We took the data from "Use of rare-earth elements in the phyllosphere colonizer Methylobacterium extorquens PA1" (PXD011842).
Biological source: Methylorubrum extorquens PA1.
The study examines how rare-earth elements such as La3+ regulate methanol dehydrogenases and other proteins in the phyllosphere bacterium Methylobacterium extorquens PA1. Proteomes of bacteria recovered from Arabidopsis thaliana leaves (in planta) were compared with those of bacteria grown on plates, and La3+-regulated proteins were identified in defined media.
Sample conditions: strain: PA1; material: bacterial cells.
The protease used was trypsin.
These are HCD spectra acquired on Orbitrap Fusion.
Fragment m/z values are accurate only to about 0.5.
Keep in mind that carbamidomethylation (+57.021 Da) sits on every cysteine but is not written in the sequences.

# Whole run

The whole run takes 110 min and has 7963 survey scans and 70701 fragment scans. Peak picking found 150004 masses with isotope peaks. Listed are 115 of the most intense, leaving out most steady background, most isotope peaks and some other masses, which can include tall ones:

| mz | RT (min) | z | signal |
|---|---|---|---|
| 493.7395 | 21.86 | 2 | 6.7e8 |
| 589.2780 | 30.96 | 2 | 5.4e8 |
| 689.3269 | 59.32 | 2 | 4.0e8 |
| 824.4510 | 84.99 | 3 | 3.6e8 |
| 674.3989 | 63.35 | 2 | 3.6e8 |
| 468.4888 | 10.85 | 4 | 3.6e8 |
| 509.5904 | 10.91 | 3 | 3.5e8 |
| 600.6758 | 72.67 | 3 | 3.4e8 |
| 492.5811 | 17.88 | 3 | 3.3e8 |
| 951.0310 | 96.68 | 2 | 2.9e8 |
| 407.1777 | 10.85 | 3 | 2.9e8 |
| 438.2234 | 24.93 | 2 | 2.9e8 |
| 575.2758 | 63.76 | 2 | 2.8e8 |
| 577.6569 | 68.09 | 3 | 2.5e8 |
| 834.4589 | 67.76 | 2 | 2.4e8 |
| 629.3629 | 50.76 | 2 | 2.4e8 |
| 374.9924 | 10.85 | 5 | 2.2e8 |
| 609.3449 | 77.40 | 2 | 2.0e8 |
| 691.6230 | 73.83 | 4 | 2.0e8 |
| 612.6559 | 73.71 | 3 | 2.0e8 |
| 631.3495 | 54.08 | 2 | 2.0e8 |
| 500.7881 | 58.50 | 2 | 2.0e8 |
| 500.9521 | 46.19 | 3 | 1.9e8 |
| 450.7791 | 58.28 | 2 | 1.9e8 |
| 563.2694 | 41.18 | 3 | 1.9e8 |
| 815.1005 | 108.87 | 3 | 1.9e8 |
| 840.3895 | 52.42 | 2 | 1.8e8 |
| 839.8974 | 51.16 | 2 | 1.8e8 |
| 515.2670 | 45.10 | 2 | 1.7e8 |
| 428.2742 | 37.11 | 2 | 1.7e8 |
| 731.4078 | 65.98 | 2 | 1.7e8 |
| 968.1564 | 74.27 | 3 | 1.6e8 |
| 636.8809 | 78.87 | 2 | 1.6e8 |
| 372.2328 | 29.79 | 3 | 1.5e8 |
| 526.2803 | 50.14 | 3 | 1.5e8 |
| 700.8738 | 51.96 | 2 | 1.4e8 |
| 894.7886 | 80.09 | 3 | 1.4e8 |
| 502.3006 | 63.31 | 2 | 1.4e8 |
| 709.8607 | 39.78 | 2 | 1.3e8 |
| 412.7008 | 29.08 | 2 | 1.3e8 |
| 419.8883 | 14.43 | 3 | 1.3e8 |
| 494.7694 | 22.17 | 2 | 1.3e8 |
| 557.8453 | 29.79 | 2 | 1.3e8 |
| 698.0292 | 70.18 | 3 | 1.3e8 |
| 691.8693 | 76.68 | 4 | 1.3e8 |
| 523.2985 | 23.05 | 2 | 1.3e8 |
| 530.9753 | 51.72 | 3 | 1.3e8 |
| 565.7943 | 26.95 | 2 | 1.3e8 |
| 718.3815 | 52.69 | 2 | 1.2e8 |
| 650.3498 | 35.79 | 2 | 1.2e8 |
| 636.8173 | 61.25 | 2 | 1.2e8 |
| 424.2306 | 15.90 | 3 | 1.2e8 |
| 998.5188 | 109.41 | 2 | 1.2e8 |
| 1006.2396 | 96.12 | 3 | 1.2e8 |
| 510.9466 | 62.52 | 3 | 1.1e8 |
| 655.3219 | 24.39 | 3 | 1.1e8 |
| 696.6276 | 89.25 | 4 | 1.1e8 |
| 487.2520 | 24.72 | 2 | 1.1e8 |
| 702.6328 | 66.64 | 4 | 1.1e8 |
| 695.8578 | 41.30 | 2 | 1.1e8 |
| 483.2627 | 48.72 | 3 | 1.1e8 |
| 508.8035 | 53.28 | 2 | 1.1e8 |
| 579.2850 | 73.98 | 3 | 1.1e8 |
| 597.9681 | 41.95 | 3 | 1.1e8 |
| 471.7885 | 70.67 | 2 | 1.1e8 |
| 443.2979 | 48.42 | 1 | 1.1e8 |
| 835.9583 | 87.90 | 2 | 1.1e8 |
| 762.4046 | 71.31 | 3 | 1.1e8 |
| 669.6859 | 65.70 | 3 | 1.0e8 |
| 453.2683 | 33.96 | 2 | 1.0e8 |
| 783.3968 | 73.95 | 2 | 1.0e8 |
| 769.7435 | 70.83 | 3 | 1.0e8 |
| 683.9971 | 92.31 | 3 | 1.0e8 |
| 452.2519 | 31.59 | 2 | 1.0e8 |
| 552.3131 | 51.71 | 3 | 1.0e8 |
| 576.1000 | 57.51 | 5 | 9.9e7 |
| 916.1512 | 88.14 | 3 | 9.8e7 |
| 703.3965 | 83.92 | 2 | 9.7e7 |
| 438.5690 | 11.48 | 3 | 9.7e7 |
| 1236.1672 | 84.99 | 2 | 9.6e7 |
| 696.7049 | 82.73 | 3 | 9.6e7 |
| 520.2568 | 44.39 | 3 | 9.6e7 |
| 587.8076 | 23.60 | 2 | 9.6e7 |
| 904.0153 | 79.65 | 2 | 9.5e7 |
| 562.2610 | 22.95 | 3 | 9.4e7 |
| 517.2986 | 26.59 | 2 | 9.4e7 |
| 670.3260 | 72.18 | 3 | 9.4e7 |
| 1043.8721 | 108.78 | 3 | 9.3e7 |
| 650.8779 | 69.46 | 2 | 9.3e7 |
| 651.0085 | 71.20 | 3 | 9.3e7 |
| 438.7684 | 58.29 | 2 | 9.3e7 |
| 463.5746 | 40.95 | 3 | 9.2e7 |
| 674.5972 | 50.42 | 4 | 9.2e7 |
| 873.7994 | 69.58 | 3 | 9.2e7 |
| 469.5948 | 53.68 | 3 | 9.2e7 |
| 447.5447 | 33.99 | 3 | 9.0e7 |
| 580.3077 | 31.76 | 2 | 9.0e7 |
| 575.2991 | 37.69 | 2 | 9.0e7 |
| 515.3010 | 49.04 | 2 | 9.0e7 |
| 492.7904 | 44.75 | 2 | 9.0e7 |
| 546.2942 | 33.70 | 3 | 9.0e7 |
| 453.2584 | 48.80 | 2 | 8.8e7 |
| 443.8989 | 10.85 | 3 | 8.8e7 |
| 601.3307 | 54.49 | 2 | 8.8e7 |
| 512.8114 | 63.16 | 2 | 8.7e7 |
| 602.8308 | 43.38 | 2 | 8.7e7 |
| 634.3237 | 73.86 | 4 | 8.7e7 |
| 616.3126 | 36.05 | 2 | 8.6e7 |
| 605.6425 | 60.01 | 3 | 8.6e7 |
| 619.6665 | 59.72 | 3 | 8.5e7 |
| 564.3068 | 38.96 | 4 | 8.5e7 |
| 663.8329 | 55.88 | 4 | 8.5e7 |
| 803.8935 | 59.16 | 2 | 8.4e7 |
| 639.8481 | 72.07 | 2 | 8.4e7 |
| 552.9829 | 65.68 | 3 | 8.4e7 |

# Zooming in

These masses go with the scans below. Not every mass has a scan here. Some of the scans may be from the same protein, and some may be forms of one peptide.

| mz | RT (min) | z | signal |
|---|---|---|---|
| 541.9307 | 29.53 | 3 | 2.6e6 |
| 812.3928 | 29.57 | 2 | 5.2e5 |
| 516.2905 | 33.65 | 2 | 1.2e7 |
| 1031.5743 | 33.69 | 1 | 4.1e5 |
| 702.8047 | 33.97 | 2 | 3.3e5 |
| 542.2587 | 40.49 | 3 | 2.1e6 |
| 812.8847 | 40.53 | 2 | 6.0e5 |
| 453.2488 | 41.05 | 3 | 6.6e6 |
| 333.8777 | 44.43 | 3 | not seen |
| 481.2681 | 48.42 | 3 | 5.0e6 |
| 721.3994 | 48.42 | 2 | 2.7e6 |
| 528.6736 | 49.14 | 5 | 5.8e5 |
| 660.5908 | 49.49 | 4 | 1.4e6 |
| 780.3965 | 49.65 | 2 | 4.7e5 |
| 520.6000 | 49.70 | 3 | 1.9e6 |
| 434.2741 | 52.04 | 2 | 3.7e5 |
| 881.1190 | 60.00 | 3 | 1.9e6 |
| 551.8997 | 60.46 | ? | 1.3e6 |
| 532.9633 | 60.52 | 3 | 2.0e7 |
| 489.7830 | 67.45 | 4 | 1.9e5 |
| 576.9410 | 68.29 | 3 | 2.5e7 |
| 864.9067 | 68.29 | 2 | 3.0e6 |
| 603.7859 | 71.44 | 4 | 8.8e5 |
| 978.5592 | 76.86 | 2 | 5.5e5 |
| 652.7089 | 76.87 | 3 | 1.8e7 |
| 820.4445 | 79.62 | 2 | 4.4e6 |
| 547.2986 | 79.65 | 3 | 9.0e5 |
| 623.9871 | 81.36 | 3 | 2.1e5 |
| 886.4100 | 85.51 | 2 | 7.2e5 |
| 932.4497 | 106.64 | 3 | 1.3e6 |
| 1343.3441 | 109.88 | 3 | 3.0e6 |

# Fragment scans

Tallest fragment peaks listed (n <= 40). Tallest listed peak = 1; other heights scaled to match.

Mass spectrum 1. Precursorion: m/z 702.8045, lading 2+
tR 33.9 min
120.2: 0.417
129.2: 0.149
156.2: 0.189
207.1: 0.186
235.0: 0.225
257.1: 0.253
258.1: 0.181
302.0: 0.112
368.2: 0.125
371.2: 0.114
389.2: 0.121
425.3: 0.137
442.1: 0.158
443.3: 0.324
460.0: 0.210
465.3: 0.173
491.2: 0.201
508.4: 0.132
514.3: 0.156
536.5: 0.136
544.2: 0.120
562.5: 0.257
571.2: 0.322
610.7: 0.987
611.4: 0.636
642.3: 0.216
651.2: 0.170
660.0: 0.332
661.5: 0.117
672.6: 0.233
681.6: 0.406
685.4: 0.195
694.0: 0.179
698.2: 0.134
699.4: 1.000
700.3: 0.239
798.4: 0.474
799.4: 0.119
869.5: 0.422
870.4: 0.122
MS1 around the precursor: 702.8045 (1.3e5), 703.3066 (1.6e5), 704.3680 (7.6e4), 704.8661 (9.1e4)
Best candidate: FSDDAAVGAGAGETH
ID confidence: 99%
Alternative assignments: none
From: MJ0042 family finger-like protein (Mchl_3088, B7KS41, Methylorubrum extorquens)
Ions assigned: 156.2 is y1; 207.1 is a2; 235.0 is b2; 257.1 is y2; 368.2 is y3-H2O; 443.3 is y4; 465.3 is b4; 514.3 is y5; 571.2 is y6; 642.3 is y7; 694.0 is precursor-H2O 2+; 699.4 is y8; 700.3 is y8 isotope; 798.4 is y9; 799.4 is y9 isotope; 869.5 is y10; 870.4 is y10 isotope

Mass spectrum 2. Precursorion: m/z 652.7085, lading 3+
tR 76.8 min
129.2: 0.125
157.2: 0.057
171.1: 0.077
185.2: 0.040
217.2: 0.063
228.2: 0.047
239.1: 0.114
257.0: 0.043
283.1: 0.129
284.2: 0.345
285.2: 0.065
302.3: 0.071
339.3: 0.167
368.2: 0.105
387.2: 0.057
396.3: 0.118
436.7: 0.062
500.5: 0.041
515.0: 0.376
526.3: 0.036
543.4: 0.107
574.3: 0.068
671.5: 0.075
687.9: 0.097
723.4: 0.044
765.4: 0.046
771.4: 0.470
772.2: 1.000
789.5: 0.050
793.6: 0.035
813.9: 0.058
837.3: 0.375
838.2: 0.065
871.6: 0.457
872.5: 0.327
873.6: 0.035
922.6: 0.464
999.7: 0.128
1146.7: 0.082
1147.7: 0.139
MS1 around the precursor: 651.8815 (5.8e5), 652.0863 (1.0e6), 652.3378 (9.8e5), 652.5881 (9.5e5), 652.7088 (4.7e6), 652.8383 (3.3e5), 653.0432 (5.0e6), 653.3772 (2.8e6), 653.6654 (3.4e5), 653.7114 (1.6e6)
Best candidate: IGIMPANIFKPGSVGIVSR
ID confidence: 90%
Alternative assignments: none
From: Succinate--CoA ligase [ADP-forming] subunit alpha (sucD, A0AAX3WME1, Methylorubrum extorquens)
Ions assigned: 171.1 is b2; 284.2 is b3; 500.5 is y10 2+; 515.0 is y15 3+; 543.4 is b10 2+; 723.4 is y14 2+; 771.4 is y15 2+; 789.5 is b16-H2O 2+; 837.3 is y16 2+; 871.6 is y9; 872.5 is y9 isotope; 999.7 is y10; 1146.7 is y11

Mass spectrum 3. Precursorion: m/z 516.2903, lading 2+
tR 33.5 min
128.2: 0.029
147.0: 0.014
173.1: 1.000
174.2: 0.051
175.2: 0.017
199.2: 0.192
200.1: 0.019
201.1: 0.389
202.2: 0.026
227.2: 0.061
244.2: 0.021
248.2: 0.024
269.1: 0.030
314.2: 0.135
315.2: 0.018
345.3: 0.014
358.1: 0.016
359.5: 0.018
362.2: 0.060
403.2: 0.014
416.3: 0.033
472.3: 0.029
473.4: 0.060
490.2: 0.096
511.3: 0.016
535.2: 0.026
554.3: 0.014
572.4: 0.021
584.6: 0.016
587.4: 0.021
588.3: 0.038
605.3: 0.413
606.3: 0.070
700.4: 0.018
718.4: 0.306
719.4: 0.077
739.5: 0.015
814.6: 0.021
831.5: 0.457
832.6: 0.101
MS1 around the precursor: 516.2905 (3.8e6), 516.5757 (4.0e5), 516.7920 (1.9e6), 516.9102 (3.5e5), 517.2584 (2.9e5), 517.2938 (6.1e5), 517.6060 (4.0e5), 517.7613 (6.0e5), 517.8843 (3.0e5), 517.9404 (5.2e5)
Best candidate: SILIDQNTK
ID confidence: 99%
Alternative assignments: none
From: Succinate--CoA ligase [ADP-forming] subunit alpha (sucD, A0AAX3WME1, Methylorubrum extorquens)
Ions assigned: 173.1 is a2; 201.1 is b2; 248.2 is y2; 314.2 is b3; 362.2 is y3; 416.3 is y7 2+; 472.3 is y4-H2O; 490.2 is y4; 587.4 is y5-H2O; 588.3 is y5-NH3; 605.3 is y5; 606.3 is y5 isotope; 700.4 is y6-H2O; 718.4 is y6; 719.4 is y6 isotope; 814.6 is y7-NH3; 831.5 is y7; 832.6 is y7 isotope

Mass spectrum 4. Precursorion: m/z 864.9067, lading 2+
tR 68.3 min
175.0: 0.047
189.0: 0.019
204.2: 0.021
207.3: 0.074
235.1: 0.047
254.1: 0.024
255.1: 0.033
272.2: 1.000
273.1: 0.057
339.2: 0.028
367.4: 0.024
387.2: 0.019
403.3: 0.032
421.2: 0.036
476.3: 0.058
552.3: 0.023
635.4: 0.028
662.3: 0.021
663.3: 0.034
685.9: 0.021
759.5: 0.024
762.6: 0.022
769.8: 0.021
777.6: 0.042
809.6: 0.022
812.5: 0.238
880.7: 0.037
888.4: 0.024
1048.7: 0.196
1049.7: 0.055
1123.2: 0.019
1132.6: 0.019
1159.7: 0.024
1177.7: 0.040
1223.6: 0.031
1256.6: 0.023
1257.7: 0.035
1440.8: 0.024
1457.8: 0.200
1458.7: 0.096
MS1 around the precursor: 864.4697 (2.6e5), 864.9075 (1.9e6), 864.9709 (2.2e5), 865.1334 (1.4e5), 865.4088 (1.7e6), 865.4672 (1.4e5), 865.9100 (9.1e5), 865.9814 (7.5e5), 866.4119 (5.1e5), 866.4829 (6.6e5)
Best candidate: SFEGMEPAAFFKDPR
ID confidence: 99%
Alternative assignments: none
From: STAS/SEC14 domain-containing protein (BK022_08725, A0A1S1P1V3, Methylorubrum extorquens)
Ions assigned: 175.0 is y1; 207.3 is a2; 235.1 is b2; 254.1 is y2-H2O; 255.1 is y2-NH3; 272.2 is y2; 387.2 is y3; 403.3 is b4-H2O; 421.2 is b4; 476.3 is y8 2+; 552.3 is b5; 662.3 is y5; 663.3 is b6-H2O; 809.6 is y6; 812.5 is y14-H2O 2+; 880.7 is y7; 1048.7 is y9; 1049.7 is y9 isotope; 1159.7 is y10-H2O; 1177.7 is y10; 1440.8 is b13-NH3; 1457.8 is b13; 1458.7 is b13 isotope

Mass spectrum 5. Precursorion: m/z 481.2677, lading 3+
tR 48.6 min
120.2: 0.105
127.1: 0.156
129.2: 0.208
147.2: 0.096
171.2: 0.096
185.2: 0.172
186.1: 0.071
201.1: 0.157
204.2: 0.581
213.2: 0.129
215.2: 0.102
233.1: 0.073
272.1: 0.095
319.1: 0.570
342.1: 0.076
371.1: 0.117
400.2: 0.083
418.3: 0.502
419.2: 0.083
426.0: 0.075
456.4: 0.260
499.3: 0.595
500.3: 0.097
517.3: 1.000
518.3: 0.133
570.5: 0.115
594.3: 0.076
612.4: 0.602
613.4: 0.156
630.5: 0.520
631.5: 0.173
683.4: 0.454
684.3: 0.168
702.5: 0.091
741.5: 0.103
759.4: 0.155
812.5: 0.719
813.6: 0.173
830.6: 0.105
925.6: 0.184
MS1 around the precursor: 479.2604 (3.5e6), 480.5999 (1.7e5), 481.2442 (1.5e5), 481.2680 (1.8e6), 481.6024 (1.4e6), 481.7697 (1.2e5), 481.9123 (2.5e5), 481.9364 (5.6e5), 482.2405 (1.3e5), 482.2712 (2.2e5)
Best candidate: KPDSAIAEIVVDGK
ID confidence: 99%
Alternative assignments: none
From: STAS/SEC14 domain-containing protein (BK022_08725, A0A1S1P1V3, Methylorubrum extorquens)
Ions assigned: 129.2 is y1-H2O; 147.2 is y1; 171.2 is b3 2+; 204.2 is y2; 319.1 is y3; 342.1 is b7 2+; 400.2 is y4-H2O or a4; 418.3 is y4; 419.2 is y4 isotope; 499.3 is b5; 517.3 is y5; 518.3 is y5 isotope; 594.3 is b6-H2O; 612.4 is b6; 630.5 is y6; 631.5 is y6 isotope; 683.4 is b7; 684.3 is b7 isotope; 759.4 is y7; 812.5 is b8; 813.6 is b8 isotope; 830.6 is y8; 925.6 is b9

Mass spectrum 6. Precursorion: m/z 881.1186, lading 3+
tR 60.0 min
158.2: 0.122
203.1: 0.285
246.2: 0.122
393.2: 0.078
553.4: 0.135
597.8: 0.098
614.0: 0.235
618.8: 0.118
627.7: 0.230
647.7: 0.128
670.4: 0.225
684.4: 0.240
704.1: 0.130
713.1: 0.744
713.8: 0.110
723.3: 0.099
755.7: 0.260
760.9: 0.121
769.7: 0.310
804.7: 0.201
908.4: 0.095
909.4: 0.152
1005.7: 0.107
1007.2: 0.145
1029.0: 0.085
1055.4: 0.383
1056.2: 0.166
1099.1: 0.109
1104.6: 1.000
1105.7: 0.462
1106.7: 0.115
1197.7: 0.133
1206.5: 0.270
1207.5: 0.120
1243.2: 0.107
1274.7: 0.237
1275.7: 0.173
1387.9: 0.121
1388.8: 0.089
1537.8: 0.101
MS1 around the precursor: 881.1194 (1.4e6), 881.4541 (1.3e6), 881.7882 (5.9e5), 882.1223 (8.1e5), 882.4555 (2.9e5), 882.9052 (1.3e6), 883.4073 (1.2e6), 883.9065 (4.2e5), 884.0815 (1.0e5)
Best candidate: MVGGTSPGKGGSTHLGLPVFDTVAEAR
ID confidence: 90%
Alternative assignments: none
From: Succinate--CoA ligase [ADP-forming] subunit alpha (sucD, A0AAX3WME1, Methylorubrum extorquens)
Ions assigned: 158.2 is y1-NH3; 203.1 is a2; 246.2 is y2; 618.8 is b14-H2O 2+; 627.7 is b14 2+ or b20 3+; 684.4 is b15 2+; 704.1 is b16-H2O 2+ or y21 3+; 713.1 is b16 2+; 769.7 is b17 2+; 804.7 is y25 3+ or y15-H2O 2+; 908.4 is y8; 1055.4 is y21 2+; 1104.6 is y10; 1105.7 is y10 isotope; 1206.5 is y25 2+; 1274.7 is y12; 1275.7 is y12 isotope; 1387.9 is y13; 1388.8 is y13 isotope; 1537.8 is b17

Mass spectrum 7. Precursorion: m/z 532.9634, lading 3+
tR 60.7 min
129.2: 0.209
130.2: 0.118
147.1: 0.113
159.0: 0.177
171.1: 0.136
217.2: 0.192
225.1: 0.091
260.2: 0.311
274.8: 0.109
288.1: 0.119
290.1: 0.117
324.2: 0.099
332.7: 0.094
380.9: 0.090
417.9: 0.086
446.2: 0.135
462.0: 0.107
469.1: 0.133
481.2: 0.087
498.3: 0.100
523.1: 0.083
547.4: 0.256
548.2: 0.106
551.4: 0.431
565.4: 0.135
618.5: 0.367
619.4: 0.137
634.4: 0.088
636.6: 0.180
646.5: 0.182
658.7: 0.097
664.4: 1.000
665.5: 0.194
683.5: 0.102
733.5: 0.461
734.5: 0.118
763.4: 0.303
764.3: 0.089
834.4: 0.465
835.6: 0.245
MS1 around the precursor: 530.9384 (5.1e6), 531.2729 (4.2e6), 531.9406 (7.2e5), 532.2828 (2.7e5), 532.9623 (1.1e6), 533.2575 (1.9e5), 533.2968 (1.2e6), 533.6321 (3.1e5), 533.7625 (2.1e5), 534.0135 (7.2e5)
Best candidate: GVSHVALVTDATWLK
ID confidence: 99%
Alternative assignments: none
From: STAS/SEC14 domain-containing protein (BK022_08725, A0A1S1P1V3, Methylorubrum extorquens)
Ions assigned: 129.2 is a2 or y1-H2O; 147.1 is y1; 159.0 is imm. W; 260.2 is y2; 332.7 is b7 2+; 417.9 is y7 2+; 446.2 is y3; 481.2 is y13 3+ or b10-H2O 2+; 547.4 is y4; 551.4 is b6; 618.5 is y5; 619.4 is y5 isotope; 664.4 is b7; 665.5 is b7 isotope; 733.5 is y6; 734.5 is y6 isotope; 763.4 is b8; 764.3 is b8 isotope; 834.4 is y7; 835.6 is y7 isotope

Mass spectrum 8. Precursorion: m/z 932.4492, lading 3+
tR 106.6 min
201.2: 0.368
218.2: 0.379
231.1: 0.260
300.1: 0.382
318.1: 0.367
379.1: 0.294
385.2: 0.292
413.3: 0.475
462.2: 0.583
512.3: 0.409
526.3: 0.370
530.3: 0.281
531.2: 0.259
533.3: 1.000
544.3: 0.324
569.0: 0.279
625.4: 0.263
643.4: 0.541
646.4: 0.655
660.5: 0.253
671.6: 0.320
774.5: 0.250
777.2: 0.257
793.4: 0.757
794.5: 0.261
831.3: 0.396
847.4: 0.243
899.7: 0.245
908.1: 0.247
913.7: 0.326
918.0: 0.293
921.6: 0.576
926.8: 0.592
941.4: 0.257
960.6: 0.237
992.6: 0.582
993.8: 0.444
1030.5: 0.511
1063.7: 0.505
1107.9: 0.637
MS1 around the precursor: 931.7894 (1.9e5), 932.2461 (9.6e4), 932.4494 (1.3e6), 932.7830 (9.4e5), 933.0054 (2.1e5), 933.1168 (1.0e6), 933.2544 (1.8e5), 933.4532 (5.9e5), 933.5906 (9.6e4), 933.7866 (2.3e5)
Best candidate: TESIVMIGEIGGSAEEEAAQFLADEAK
ID confidence: 99%
Alternative assignments: none
From: Succinate--CoA ligase [ADP-forming] subunit alpha (sucD, A0AAX3WME1, Methylorubrum extorquens)
Ions assigned: 218.2 is y2; 231.1 is b2; 318.1 is b3; 462.2 is y4; 512.3 is b5-H2O; 530.3 is b5; 533.3 is y5; 646.4 is y6; 774.5 is b7; 793.4 is y7; 794.5 is y7 isotope; 831.3 is b8; 921.6 is y8; 926.8 is precursor-H2O 3+; 960.6 is b9; 992.6 is y9; 993.8 is y9 isotope; 1063.7 is y10

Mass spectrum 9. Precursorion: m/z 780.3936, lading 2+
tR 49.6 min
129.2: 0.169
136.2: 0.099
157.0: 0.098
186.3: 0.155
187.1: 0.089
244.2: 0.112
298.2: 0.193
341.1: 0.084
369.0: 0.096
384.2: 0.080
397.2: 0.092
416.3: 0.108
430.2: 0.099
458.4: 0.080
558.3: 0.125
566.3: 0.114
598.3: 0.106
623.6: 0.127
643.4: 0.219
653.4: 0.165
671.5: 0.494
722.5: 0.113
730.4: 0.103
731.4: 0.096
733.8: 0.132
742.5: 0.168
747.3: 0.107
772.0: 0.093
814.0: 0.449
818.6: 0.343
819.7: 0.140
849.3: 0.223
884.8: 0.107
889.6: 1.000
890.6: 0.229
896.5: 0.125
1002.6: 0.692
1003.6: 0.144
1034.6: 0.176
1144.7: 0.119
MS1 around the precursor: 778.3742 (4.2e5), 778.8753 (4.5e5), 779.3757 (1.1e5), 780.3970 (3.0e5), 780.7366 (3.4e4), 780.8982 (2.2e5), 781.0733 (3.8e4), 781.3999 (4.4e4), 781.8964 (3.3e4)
Best candidate: GGAEDKIAAMEAAGIR
ID confidence: 99%
Alternative assignments: none
From: Succinate--CoA ligase [ADP-forming] subunit alpha (sucD, A0AAX3WME1, Methylorubrum extorquens)
Ions assigned: 186.3 is b3; 298.2 is b4-NH3; 416.3 is y4; 430.2 is b5; 558.3 is b6; 623.6 is y12 2+; 643.4 is a7; 653.4 is b7-H2O; 671.5 is b7; 730.4 is y7-NH3; 742.5 is b8; 818.6 is y8; 819.7 is y8 isotope; 889.6 is y9; 890.6 is y9 isotope; 1002.6 is y10; 1003.6 is y10 isotope; 1144.7 is b12

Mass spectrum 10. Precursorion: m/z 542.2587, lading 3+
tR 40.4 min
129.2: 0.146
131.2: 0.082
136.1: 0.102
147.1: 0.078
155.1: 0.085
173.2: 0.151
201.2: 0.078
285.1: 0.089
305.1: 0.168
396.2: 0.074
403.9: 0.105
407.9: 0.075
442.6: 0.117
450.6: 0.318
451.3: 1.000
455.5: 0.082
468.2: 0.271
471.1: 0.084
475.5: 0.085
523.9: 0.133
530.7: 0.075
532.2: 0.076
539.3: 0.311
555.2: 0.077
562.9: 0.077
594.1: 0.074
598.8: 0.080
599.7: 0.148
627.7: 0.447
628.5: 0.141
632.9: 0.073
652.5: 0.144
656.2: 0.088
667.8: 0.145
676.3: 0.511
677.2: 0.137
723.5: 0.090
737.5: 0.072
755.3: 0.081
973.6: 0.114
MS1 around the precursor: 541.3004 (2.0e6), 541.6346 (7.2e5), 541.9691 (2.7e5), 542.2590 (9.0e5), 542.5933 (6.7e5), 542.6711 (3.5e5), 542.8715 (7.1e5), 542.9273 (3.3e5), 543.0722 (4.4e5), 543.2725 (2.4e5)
Best candidate: N[Deamidated]GTFHSEQAIAYGTK
ID confidence: 95%
Alternative assignments: none
From: Succinate--CoA ligase [ADP-forming] subunit alpha (sucD, A0AAX3WME1, Methylorubrum extorquens)
Ions assigned: 129.2 is y1-H2O; 136.1 is imm. Y; 147.1 is y1; 155.1 is b2-H2O; 173.2 is b2; 305.1 is y3; 442.6 is b8-H2O 2+; 468.2 is y4; 539.3 is y5; 652.5 is y6; 676.3 is y12 2+; 723.5 is y7; 755.3 is y14 2+; 973.6 is b9

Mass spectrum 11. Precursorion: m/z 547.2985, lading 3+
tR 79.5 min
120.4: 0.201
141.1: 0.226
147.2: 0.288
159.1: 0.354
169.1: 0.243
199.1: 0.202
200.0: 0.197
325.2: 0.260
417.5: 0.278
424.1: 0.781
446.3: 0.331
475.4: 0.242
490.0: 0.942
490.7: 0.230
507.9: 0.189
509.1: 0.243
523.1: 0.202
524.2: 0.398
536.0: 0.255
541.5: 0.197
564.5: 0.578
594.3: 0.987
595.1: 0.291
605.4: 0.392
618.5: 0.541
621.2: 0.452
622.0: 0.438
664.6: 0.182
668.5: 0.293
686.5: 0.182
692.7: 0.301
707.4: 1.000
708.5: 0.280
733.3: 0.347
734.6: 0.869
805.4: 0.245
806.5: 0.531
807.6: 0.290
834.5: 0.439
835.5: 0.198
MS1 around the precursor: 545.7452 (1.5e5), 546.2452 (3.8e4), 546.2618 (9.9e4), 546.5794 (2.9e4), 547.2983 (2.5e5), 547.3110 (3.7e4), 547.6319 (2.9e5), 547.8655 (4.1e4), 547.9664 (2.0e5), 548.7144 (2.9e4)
Compared with scan 7, this peptide measures about 43.01 Da heavier. Shared peaks include scan 7's y1, y3, y5, y6 and y7. Moved by the same mass: scan 7's b6 to 594.3, b7 to 707.4, b8 to 806.5.
Best candidate: [Carbamyl]-GVSHVALVTDATWLK
ID confidence: 85%
Alternative assignments: none
From: STAS/SEC14 domain-containing protein (BK022_08725, A0A1S1P1V3, Methylorubrum extorquens)
Ions assigned: 147.2 is y1; 159.1 is imm. W; 424.1 is b4; 446.3 is y3; 524.2 is y9 2+; 541.5 is precursor-H2O 3+; 594.3 is b6; 595.1 is b6 isotope; 618.5 is y5; 668.5 is y12-H2O 2+; 707.4 is b7; 708.5 is b7 isotope; 733.3 is y6; 806.5 is b8; 807.6 is b8 isotope; 834.5 is y7; 835.5 is y7 isotope

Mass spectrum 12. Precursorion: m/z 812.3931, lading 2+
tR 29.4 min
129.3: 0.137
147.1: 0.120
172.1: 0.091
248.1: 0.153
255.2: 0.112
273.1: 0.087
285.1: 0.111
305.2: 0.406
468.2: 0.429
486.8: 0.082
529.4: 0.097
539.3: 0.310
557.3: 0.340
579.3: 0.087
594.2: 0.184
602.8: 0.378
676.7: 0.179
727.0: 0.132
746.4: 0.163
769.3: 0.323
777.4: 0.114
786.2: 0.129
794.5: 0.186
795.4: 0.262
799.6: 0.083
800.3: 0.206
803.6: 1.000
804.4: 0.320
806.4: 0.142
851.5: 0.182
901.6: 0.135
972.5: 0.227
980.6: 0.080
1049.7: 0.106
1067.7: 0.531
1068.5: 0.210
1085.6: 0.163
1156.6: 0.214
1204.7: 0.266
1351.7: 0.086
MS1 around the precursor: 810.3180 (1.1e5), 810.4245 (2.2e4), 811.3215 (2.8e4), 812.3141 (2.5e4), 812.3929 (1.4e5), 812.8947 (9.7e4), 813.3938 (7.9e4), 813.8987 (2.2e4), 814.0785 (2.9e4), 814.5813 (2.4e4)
Relative to scan 10, the neutral mass is about 0.98 Da lighter. The peaks in common include scan 10's y1, y3, y4, y5 and y12 2+.
Best candidate: NGTFHSEQAIAYGTK
ID confidence: 99%
Alternative assignments: none
From: Succinate--CoA ligase [ADP-forming] subunit alpha (sucD, A0AAX3WME1, Methylorubrum extorquens)
Ions assigned: 129.3 is y1-H2O; 147.1 is y1; 172.1 is b2; 248.1 is y2; 255.2 is b3-H2O; 273.1 is b3; 305.2 is y3; 468.2 is y4; 486.8 is b9 2+; 529.4 is a5; 539.3 is y5; 557.3 is b5; 602.8 is y11 2+; 676.7 is y12 2+; 727.0 is y13 2+; 746.4 is y14-H2O 2+; 803.6 is precursor-H2O 2+; 804.4 is precursor-NH3 2+; 851.5 is y8; 901.6 is b8; 972.5 is b9; 980.6 is y9; 1049.7 is y10-H2O; 1067.7 is y10; 1085.6 is b10; 1156.6 is b11; 1204.7 is y11; 1351.7 is y12

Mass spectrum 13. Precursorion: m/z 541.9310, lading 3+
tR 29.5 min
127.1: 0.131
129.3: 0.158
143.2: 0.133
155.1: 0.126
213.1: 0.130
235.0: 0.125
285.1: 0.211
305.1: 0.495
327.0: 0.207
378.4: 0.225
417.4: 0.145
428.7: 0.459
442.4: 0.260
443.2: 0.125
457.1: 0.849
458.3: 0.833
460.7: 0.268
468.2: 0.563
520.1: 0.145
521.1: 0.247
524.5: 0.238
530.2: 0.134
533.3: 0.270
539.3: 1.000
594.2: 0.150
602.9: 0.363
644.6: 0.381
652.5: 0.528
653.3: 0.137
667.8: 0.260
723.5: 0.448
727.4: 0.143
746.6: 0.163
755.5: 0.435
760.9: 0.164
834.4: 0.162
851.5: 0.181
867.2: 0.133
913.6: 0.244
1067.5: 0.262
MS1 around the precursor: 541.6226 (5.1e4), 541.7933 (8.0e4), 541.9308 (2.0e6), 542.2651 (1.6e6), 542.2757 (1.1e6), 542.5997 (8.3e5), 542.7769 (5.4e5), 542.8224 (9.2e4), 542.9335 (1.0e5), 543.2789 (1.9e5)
The same neutral mass as scan 12, in a different charge state and at about the same time. Recurring here: that scan's y3, y4, y5, y8, y10 and y11 2+.
Best candidate: NGTFHSEQAIAYGTK
ID confidence: 99%
Alternative assignments: none
From: Succinate--CoA ligase [ADP-forming] subunit alpha (sucD, A0AAX3WME1, Methylorubrum extorquens)
Ions assigned: 129.3 is y1-H2O; 155.1 is b2-NH3; 235.0 is y4 2+; 305.1 is y3; 327.0 is y6 2+; 378.4 is b7-H2O 2+; 417.4 is y8-H2O 2+; 442.4 is b8-H2O 2+; 468.2 is y4; 539.3 is y5; 602.9 is y11 2+; 644.6 is b6; 652.5 is y6; 653.3 is y6 isotope; 723.5 is y7; 746.6 is y14-H2O 2+; 755.5 is y14 2+; 851.5 is y8; 1067.5 is y10

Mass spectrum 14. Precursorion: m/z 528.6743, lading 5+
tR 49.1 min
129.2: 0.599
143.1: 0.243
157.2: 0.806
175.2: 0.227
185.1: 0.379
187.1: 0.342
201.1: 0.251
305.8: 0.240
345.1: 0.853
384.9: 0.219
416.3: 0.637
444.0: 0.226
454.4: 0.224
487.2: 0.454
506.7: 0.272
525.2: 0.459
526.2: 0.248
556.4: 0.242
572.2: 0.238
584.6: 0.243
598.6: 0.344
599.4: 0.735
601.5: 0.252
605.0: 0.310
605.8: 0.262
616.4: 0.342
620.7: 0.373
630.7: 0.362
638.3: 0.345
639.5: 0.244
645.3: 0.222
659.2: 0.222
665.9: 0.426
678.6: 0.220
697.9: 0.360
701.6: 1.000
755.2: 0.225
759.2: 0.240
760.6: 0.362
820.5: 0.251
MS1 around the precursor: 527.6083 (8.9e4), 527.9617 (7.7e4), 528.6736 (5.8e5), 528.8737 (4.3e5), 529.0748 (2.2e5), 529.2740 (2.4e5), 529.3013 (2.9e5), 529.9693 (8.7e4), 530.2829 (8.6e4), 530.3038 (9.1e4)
Best candidate: MGHAGAIISGGKGGAEDKIAAMEAAGIR
ID confidence: 90%
Alternative assignments: none
From: Succinate--CoA ligase [ADP-forming] subunit alpha (sucD, A0AAX3WME1, Methylorubrum extorquens)
Ions assigned: 175.2 is y1; 345.1 is y3; 416.3 is y4; 487.2 is y5; 525.2 is b6; 584.6 is b19 3+; 601.5 is y19 3+; 616.4 is y6; 638.3 is b7; 697.9 is b16 2+; 755.2 is b17 2+

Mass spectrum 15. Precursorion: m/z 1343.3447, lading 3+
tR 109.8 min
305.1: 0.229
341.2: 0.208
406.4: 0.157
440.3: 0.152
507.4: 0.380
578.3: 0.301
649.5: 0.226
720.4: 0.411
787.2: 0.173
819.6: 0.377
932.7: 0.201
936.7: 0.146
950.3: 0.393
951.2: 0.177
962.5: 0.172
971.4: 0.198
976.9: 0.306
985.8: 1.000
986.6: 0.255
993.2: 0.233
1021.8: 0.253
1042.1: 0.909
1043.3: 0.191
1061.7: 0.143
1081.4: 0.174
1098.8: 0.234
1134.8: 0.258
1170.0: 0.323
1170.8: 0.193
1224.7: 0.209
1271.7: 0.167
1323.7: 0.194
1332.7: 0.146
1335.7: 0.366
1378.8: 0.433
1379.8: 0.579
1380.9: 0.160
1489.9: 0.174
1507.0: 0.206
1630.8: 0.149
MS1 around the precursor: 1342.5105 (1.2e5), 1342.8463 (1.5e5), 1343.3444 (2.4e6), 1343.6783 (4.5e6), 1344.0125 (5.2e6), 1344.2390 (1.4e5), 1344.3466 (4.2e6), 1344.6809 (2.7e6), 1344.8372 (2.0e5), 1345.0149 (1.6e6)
Best candidate: none found

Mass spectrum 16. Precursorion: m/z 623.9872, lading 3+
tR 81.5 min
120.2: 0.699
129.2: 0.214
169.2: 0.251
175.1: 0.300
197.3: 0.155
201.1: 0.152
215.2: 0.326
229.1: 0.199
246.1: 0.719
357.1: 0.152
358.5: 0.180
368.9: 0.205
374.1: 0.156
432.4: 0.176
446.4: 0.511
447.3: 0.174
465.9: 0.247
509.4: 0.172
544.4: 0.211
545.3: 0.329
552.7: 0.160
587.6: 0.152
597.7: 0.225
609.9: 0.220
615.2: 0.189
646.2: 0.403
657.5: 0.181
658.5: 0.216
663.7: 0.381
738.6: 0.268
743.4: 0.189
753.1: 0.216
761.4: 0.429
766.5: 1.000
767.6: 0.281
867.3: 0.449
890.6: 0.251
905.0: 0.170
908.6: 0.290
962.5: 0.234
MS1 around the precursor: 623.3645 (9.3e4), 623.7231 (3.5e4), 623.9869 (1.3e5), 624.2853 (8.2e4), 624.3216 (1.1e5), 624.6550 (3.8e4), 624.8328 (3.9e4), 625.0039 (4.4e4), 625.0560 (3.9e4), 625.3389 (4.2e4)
Against scan 6, the neutral mass is about 771.39 Da lighter. Recurring here: scan 6's y2 and y8. Moved by the same mass: scan 6's b17 to 766.5 (b8 here).
Best candidate: [Carbamyl]-GGSTHLGLPVFDTVAEAR
ID confidence: 50%
Alternative assignments: none
From: Succinate--CoA ligase [ADP-forming] subunit alpha (sucD, A0AAX3WME1, Methylorubrum extorquens), if the peptide is right
Ions assigned: 120.2 is imm. F; 175.1 is y1; 229.1 is y2-NH3; 246.1 is y2; 357.1 is y3-H2O; 432.4 is b9 2+; 446.4 is y4; 447.3 is y4 isotope; 545.3 is y5; 552.7 is y10 2+; 646.2 is y6; 663.7 is b13 2+; 743.4 is y7-H2O; 761.4 is y7; 766.5 is b8; 767.6 is b8 isotope; 908.6 is y8; 962.5 is b10

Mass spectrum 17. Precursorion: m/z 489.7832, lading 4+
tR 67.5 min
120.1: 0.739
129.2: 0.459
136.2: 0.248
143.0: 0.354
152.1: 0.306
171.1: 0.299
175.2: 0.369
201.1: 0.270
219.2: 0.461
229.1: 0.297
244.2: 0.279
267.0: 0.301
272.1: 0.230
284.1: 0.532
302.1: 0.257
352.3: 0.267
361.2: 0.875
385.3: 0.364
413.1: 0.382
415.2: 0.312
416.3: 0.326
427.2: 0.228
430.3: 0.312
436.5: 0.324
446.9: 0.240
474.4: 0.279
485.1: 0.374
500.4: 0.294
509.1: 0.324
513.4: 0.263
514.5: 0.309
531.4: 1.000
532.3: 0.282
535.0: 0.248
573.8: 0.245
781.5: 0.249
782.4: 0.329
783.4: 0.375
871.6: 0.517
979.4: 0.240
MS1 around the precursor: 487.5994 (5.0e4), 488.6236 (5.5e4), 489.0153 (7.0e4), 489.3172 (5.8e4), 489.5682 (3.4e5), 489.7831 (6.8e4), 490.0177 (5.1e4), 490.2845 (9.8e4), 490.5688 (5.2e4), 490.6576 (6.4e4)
The same neutral mass as scan 2, in a different charge state, but 9 min earlier. The peaks in common include scan 2's b2, b3, y9 and y10 2+.
Best candidate: IGIMPANIFKPGSVGIVSR
ID confidence: 99%
Alternative assignments: none
From: Succinate--CoA ligase [ADP-forming] subunit alpha (sucD, A0AAX3WME1, Methylorubrum extorquens)
Ions assigned: 120.1 is imm. F; 143.0 is a2; 171.1 is b2; 175.2 is y1; 244.2 is y2-H2O; 284.1 is b3; 361.2 is y3; 415.2 is b4; 427.2 is y9-H2O 2+; 436.5 is y9 2+; 474.4 is y4; 500.4 is y10 2+; 513.4 is y5-H2O; 531.4 is y5; 532.3 is y5 isotope; 573.8 is y11 2+; 871.6 is y9

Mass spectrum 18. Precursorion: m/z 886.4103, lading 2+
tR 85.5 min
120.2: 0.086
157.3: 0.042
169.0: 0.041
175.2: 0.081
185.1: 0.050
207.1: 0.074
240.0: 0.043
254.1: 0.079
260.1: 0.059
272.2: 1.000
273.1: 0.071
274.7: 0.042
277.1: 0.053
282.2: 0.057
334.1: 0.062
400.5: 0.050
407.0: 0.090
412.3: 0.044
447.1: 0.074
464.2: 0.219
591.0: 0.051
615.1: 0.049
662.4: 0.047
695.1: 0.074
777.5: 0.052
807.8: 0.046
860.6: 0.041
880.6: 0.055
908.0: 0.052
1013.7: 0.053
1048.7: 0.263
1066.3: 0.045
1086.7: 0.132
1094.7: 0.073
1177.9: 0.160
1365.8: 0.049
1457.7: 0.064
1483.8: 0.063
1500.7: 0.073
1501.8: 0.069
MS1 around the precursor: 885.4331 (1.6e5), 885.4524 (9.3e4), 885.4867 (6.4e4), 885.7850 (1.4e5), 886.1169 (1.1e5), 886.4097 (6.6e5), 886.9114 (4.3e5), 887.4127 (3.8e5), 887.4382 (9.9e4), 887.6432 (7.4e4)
Compared with scan 4, the neutral mass is about 43.01 Da heavier. The peaks in common include scan 4's y1, y2, y5, y7, y9 and y10. Shifted by that mass: scan 4's b4 to 464.2, b13 to 1500.7.
Best candidate: [Carbamyl]-SFEGMEPAAFFKDPR
ID confidence: 90%
Alternative assignments: none
From: STAS/SEC14 domain-containing protein (BK022_08725, A0A1S1P1V3, Methylorubrum extorquens)
Ions assigned: 120.2 is imm. F; 157.3 is y1-H2O; 175.2 is y1; 254.1 is y2-H2O; 260.1 is b2-H2O; 272.2 is y2; 407.0 is b3; 464.2 is b4; 662.4 is y5; 880.6 is y7; 1048.7 is y9; 1177.9 is y10; 1365.8 is y12; 1483.8 is b13-NH3; 1500.7 is b13; 1501.8 is b13 isotope

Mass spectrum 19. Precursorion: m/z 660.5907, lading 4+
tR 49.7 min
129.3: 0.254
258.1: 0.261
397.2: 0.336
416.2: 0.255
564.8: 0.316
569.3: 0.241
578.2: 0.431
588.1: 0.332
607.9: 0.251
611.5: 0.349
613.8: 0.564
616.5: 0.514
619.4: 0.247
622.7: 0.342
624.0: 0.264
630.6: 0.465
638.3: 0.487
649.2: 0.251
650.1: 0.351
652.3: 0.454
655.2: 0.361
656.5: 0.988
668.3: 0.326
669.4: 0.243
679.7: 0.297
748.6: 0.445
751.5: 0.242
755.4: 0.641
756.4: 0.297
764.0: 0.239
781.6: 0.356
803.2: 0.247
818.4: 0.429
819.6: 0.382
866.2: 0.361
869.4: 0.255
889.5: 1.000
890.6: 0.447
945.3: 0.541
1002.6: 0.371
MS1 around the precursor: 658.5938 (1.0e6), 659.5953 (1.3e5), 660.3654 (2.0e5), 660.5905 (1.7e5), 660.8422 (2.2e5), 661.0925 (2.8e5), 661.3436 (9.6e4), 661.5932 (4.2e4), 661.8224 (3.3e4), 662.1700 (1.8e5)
The same neutral mass as scan 14, in a different charge state. Shared peaks include that scan's b7, b17 2+, y4 and y6.
Best candidate: MGHAGAIISGGKGGAEDKIAAMEAAGIR
ID confidence: 90%
Alternative assignments: none
From: Succinate--CoA ligase [ADP-forming] subunit alpha (sucD, A0AAX3WME1, Methylorubrum extorquens)
Ions assigned: 397.2 is b4; 416.2 is y4; 569.3 is b13 2+; 616.5 is y6; 630.6 is y20 3+; 638.3 is b7; 656.5 is precursor-H2O 4+; 668.3 is y21 3+; 748.6 is y24 3+; 751.5 is b8; 755.4 is b17 2+; 818.4 is y8; 889.5 is y9; 890.6 is y9 isotope; 945.3 is y20 2+; 1002.6 is y10

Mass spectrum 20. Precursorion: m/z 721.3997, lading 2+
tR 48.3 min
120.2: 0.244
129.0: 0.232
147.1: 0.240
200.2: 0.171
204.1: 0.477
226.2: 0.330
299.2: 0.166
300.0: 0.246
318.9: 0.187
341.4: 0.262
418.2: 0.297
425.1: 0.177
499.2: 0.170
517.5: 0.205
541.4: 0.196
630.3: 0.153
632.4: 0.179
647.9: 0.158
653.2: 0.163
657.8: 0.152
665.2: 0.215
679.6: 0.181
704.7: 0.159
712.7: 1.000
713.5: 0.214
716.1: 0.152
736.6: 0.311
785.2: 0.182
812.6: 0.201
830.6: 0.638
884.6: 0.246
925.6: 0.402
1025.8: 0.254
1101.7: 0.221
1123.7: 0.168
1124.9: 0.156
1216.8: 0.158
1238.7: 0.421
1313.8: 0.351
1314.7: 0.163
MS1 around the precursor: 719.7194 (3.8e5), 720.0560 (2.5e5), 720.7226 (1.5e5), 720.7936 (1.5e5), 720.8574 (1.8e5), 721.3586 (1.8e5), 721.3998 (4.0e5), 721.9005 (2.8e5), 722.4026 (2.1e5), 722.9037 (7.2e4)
Same neutral mass as scan 5, in a different charge state and at about the same time. Recurring here: scan 5's b8, b9, y1, y2, y4, y5, y6 and y8.
Best candidate: KPDSAIAEIVVDGK
ID confidence: 99%
Alternative assignments: none
From: STAS/SEC14 domain-containing protein (BK022_08725, A0A1S1P1V3, Methylorubrum extorquens)
Ions assigned: 129.0 is y1-H2O; 147.1 is y1; 204.1 is y2; 226.2 is b2; 341.4 is b3; 418.2 is y4; 499.2 is b5; 517.5 is y5; 630.3 is y6; 657.8 is y13 2+; 712.7 is precursor-H2O 2+; 812.6 is b8; 830.6 is y8; 925.6 is b9; 1101.7 is y11; 1123.7 is b11; 1216.8 is y12; 1238.7 is b12; 1313.8 is y13; 1314.7 is y13 isotope

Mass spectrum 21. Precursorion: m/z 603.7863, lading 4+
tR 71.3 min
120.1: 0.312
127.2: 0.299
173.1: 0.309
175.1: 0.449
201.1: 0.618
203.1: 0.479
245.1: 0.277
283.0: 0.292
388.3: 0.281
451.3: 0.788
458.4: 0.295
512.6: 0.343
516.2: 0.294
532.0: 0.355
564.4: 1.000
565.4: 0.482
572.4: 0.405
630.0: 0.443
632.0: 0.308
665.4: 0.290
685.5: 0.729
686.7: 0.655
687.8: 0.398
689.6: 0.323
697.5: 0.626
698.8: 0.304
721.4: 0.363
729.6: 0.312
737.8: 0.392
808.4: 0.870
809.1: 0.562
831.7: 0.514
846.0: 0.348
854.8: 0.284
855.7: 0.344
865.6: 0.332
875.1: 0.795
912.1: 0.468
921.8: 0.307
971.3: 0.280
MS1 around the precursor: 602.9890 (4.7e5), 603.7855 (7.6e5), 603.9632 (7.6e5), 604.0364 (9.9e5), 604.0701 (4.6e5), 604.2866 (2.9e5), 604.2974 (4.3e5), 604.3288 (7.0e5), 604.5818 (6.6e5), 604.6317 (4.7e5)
Best candidate: ISDEEMNTVMTAMKADLDKGGR
ID confidence: 90%
Alternative assignments: none
From: STAS/SEC14 domain-containing protein (BK022_08725, A0A1S1P1V3, Methylorubrum extorquens)
Ions assigned: 173.1 is a2; 175.1 is y1; 201.1 is b2; 388.3 is y11 3+; 532.0 is y15 3+ or y5; 632.0 is y12 2+; 697.5 is y13 2+; 854.8 is y16 2+

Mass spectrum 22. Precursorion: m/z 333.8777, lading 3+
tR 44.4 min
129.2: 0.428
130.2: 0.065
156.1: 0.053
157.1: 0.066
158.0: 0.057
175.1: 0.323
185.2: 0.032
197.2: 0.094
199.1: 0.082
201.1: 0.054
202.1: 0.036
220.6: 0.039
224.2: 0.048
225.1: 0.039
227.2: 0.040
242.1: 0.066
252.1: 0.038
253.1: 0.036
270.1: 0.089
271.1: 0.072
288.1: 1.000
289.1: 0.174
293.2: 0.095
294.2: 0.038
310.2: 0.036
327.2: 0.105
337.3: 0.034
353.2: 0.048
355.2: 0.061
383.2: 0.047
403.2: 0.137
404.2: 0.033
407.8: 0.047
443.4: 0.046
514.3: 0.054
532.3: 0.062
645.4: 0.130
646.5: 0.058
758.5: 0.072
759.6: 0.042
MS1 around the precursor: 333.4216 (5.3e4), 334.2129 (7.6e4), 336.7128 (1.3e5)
Best candidate: IKLLEDIR
ID confidence: 99%
Alternative assignments: none
From: STAS/SEC14 domain-containing protein (BK022_08725, A0A1S1P1V3, Methylorubrum extorquens)
Ions assigned: 157.1 is y1-H2O; 175.1 is y1; 224.2 is b2-H2O; 242.1 is b2; 270.1 is y2-H2O; 288.1 is y2; 327.2 is a3; 337.3 is b3-H2O; 355.2 is b3; 403.2 is y3; 514.3 is y4-H2O; 532.3 is y4; 645.4 is y5; 646.5 is y5 isotope; 758.5 is y6; 759.6 is y6 isotope

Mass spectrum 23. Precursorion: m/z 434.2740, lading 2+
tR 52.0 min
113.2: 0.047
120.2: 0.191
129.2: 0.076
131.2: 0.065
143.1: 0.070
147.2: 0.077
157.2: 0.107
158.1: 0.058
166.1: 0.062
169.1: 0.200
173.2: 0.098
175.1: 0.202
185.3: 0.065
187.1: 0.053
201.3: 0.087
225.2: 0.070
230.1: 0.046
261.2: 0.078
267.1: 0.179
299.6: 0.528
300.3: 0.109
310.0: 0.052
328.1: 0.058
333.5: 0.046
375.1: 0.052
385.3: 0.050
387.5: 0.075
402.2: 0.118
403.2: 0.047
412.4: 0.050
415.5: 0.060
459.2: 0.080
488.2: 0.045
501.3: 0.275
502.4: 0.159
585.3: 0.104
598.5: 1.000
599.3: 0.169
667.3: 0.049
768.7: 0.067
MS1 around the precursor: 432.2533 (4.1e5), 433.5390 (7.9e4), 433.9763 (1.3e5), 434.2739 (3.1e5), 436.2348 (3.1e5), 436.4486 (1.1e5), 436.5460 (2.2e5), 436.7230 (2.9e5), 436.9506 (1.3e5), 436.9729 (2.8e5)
Best candidate: VGLPVNLR
ID confidence: 99%
Alternative assignments: none
From: MJ0042 family finger-like protein (Mchl_3088, B7KS41, Methylorubrum extorquens)
Ions assigned: 129.2 is a2; 157.2 is b2; 175.1 is y1; 299.6 is y5 2+; 402.2 is y3; 501.3 is y4; 598.5 is y5; 599.3 is y5 isotope

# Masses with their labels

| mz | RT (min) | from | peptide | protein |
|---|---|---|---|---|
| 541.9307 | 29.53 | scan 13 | NGTFHSEQAIAYGTK | sucD |
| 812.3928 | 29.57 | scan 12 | NGTFHSEQAIAYGTK | sucD |
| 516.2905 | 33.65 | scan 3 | SILIDQNTK | sucD |
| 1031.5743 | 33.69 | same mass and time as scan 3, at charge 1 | SILIDQNTK | sucD |
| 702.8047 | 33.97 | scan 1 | FSDDAAVGAGAGETH | MJ0042 family finger-like protein (B7KS41) |
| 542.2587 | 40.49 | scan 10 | N[Deamidated]GTFHSEQAIAYGTK | sucD |
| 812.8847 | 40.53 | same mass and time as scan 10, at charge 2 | N[Deamidated]GTFHSEQAIAYGTK | sucD |
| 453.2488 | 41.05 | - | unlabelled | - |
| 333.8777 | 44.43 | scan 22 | IKLLEDIR | STAS/SEC14 domain-containing protein (A0A1S1P1V3) |
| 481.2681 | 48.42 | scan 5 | KPDSAIAEIVVDGK | STAS/SEC14 domain-containing protein (A0A1S1P1V3) |
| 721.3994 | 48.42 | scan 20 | KPDSAIAEIVVDGK | STAS/SEC14 domain-containing protein (A0A1S1P1V3) |
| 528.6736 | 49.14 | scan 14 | MGHAGAIISGGKGGAEDKIAAMEAAGIR | sucD |
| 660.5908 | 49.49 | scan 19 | MGHAGAIISGGKGGAEDKIAAMEAAGIR | sucD |
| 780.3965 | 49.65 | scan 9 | GGAEDKIAAMEAAGIR | sucD |
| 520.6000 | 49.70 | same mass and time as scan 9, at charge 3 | GGAEDKIAAMEAAGIR | sucD |
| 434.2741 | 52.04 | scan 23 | VGLPVNLR | MJ0042 family finger-like protein (B7KS41) |
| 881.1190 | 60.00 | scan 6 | MVGGTSPGKGGSTHLGLPVFDTVAEAR | sucD |
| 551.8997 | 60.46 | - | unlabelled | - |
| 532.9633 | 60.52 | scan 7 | GVSHVALVTDATWLK | STAS/SEC14 domain-containing protein (A0A1S1P1V3) |
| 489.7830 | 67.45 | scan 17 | IGIMPANIFKPGSVGIVSR | sucD |
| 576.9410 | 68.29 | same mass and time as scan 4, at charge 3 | SFEGMEPAAFFKDPR | STAS/SEC14 domain-containing protein (A0A1S1P1V3) |
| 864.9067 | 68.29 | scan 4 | SFEGMEPAAFFKDPR | STAS/SEC14 domain-containing protein (A0A1S1P1V3) |
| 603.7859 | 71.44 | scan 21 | ISDEEMNTVMTAMKADLDKGGR | STAS/SEC14 domain-containing protein (A0A1S1P1V3) |
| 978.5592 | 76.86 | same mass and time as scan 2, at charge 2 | IGIMPANIFKPGSVGIVSR | sucD |
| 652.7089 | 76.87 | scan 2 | IGIMPANIFKPGSVGIVSR | sucD |
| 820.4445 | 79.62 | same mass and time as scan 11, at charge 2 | [Carbamyl]-GVSHVALVTDATWLK | STAS/SEC14 domain-containing protein (A0A1S1P1V3) |
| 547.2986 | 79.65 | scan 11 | [Carbamyl]-GVSHVALVTDATWLK | STAS/SEC14 domain-containing protein (A0A1S1P1V3) |
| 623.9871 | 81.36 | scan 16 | [Carbamyl]-GGSTHLGLPVFDTVAEAR (uncertain) | sucD, if the peptide is right |
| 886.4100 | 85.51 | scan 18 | [Carbamyl]-SFEGMEPAAFFKDPR | STAS/SEC14 domain-containing protein (A0A1S1P1V3) |
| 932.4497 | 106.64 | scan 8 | TESIVMIGEIGGSAEEEAAQFLADEAK | sucD |
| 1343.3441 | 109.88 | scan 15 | unlabelled | - |

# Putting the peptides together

- Scans 1 and 23: 2 peptides of MJ0042 family finger-like protein (Mchl_3088, B7KS41, Methylorubrum extorquens). These scans cover residues 139-146 and 237-251 of its 251 residues.
- Scans 2, 3, 6, 8, 9, 10, 12, 13, 14, 17 and 19: 7 peptides of Succinate--CoA ligase [ADP-forming] subunit alpha (sucD, A0AAX3WME1, Methylorubrum extorquens). These scans cover residues 2-10, 20-61, 135-153, 201-227 and 249-276 of its 295 residues. Scan 16 may belong here too.
- Scans 4, 5, 7, 11, 18, 20, 21 and 22: 5 peptides of STAS/SEC14 domain-containing protein (BK022_08725, A0A1S1P1V3, Methylorubrum extorquens). These scans cover residues 7-65 and 73-87 of its 120 residues.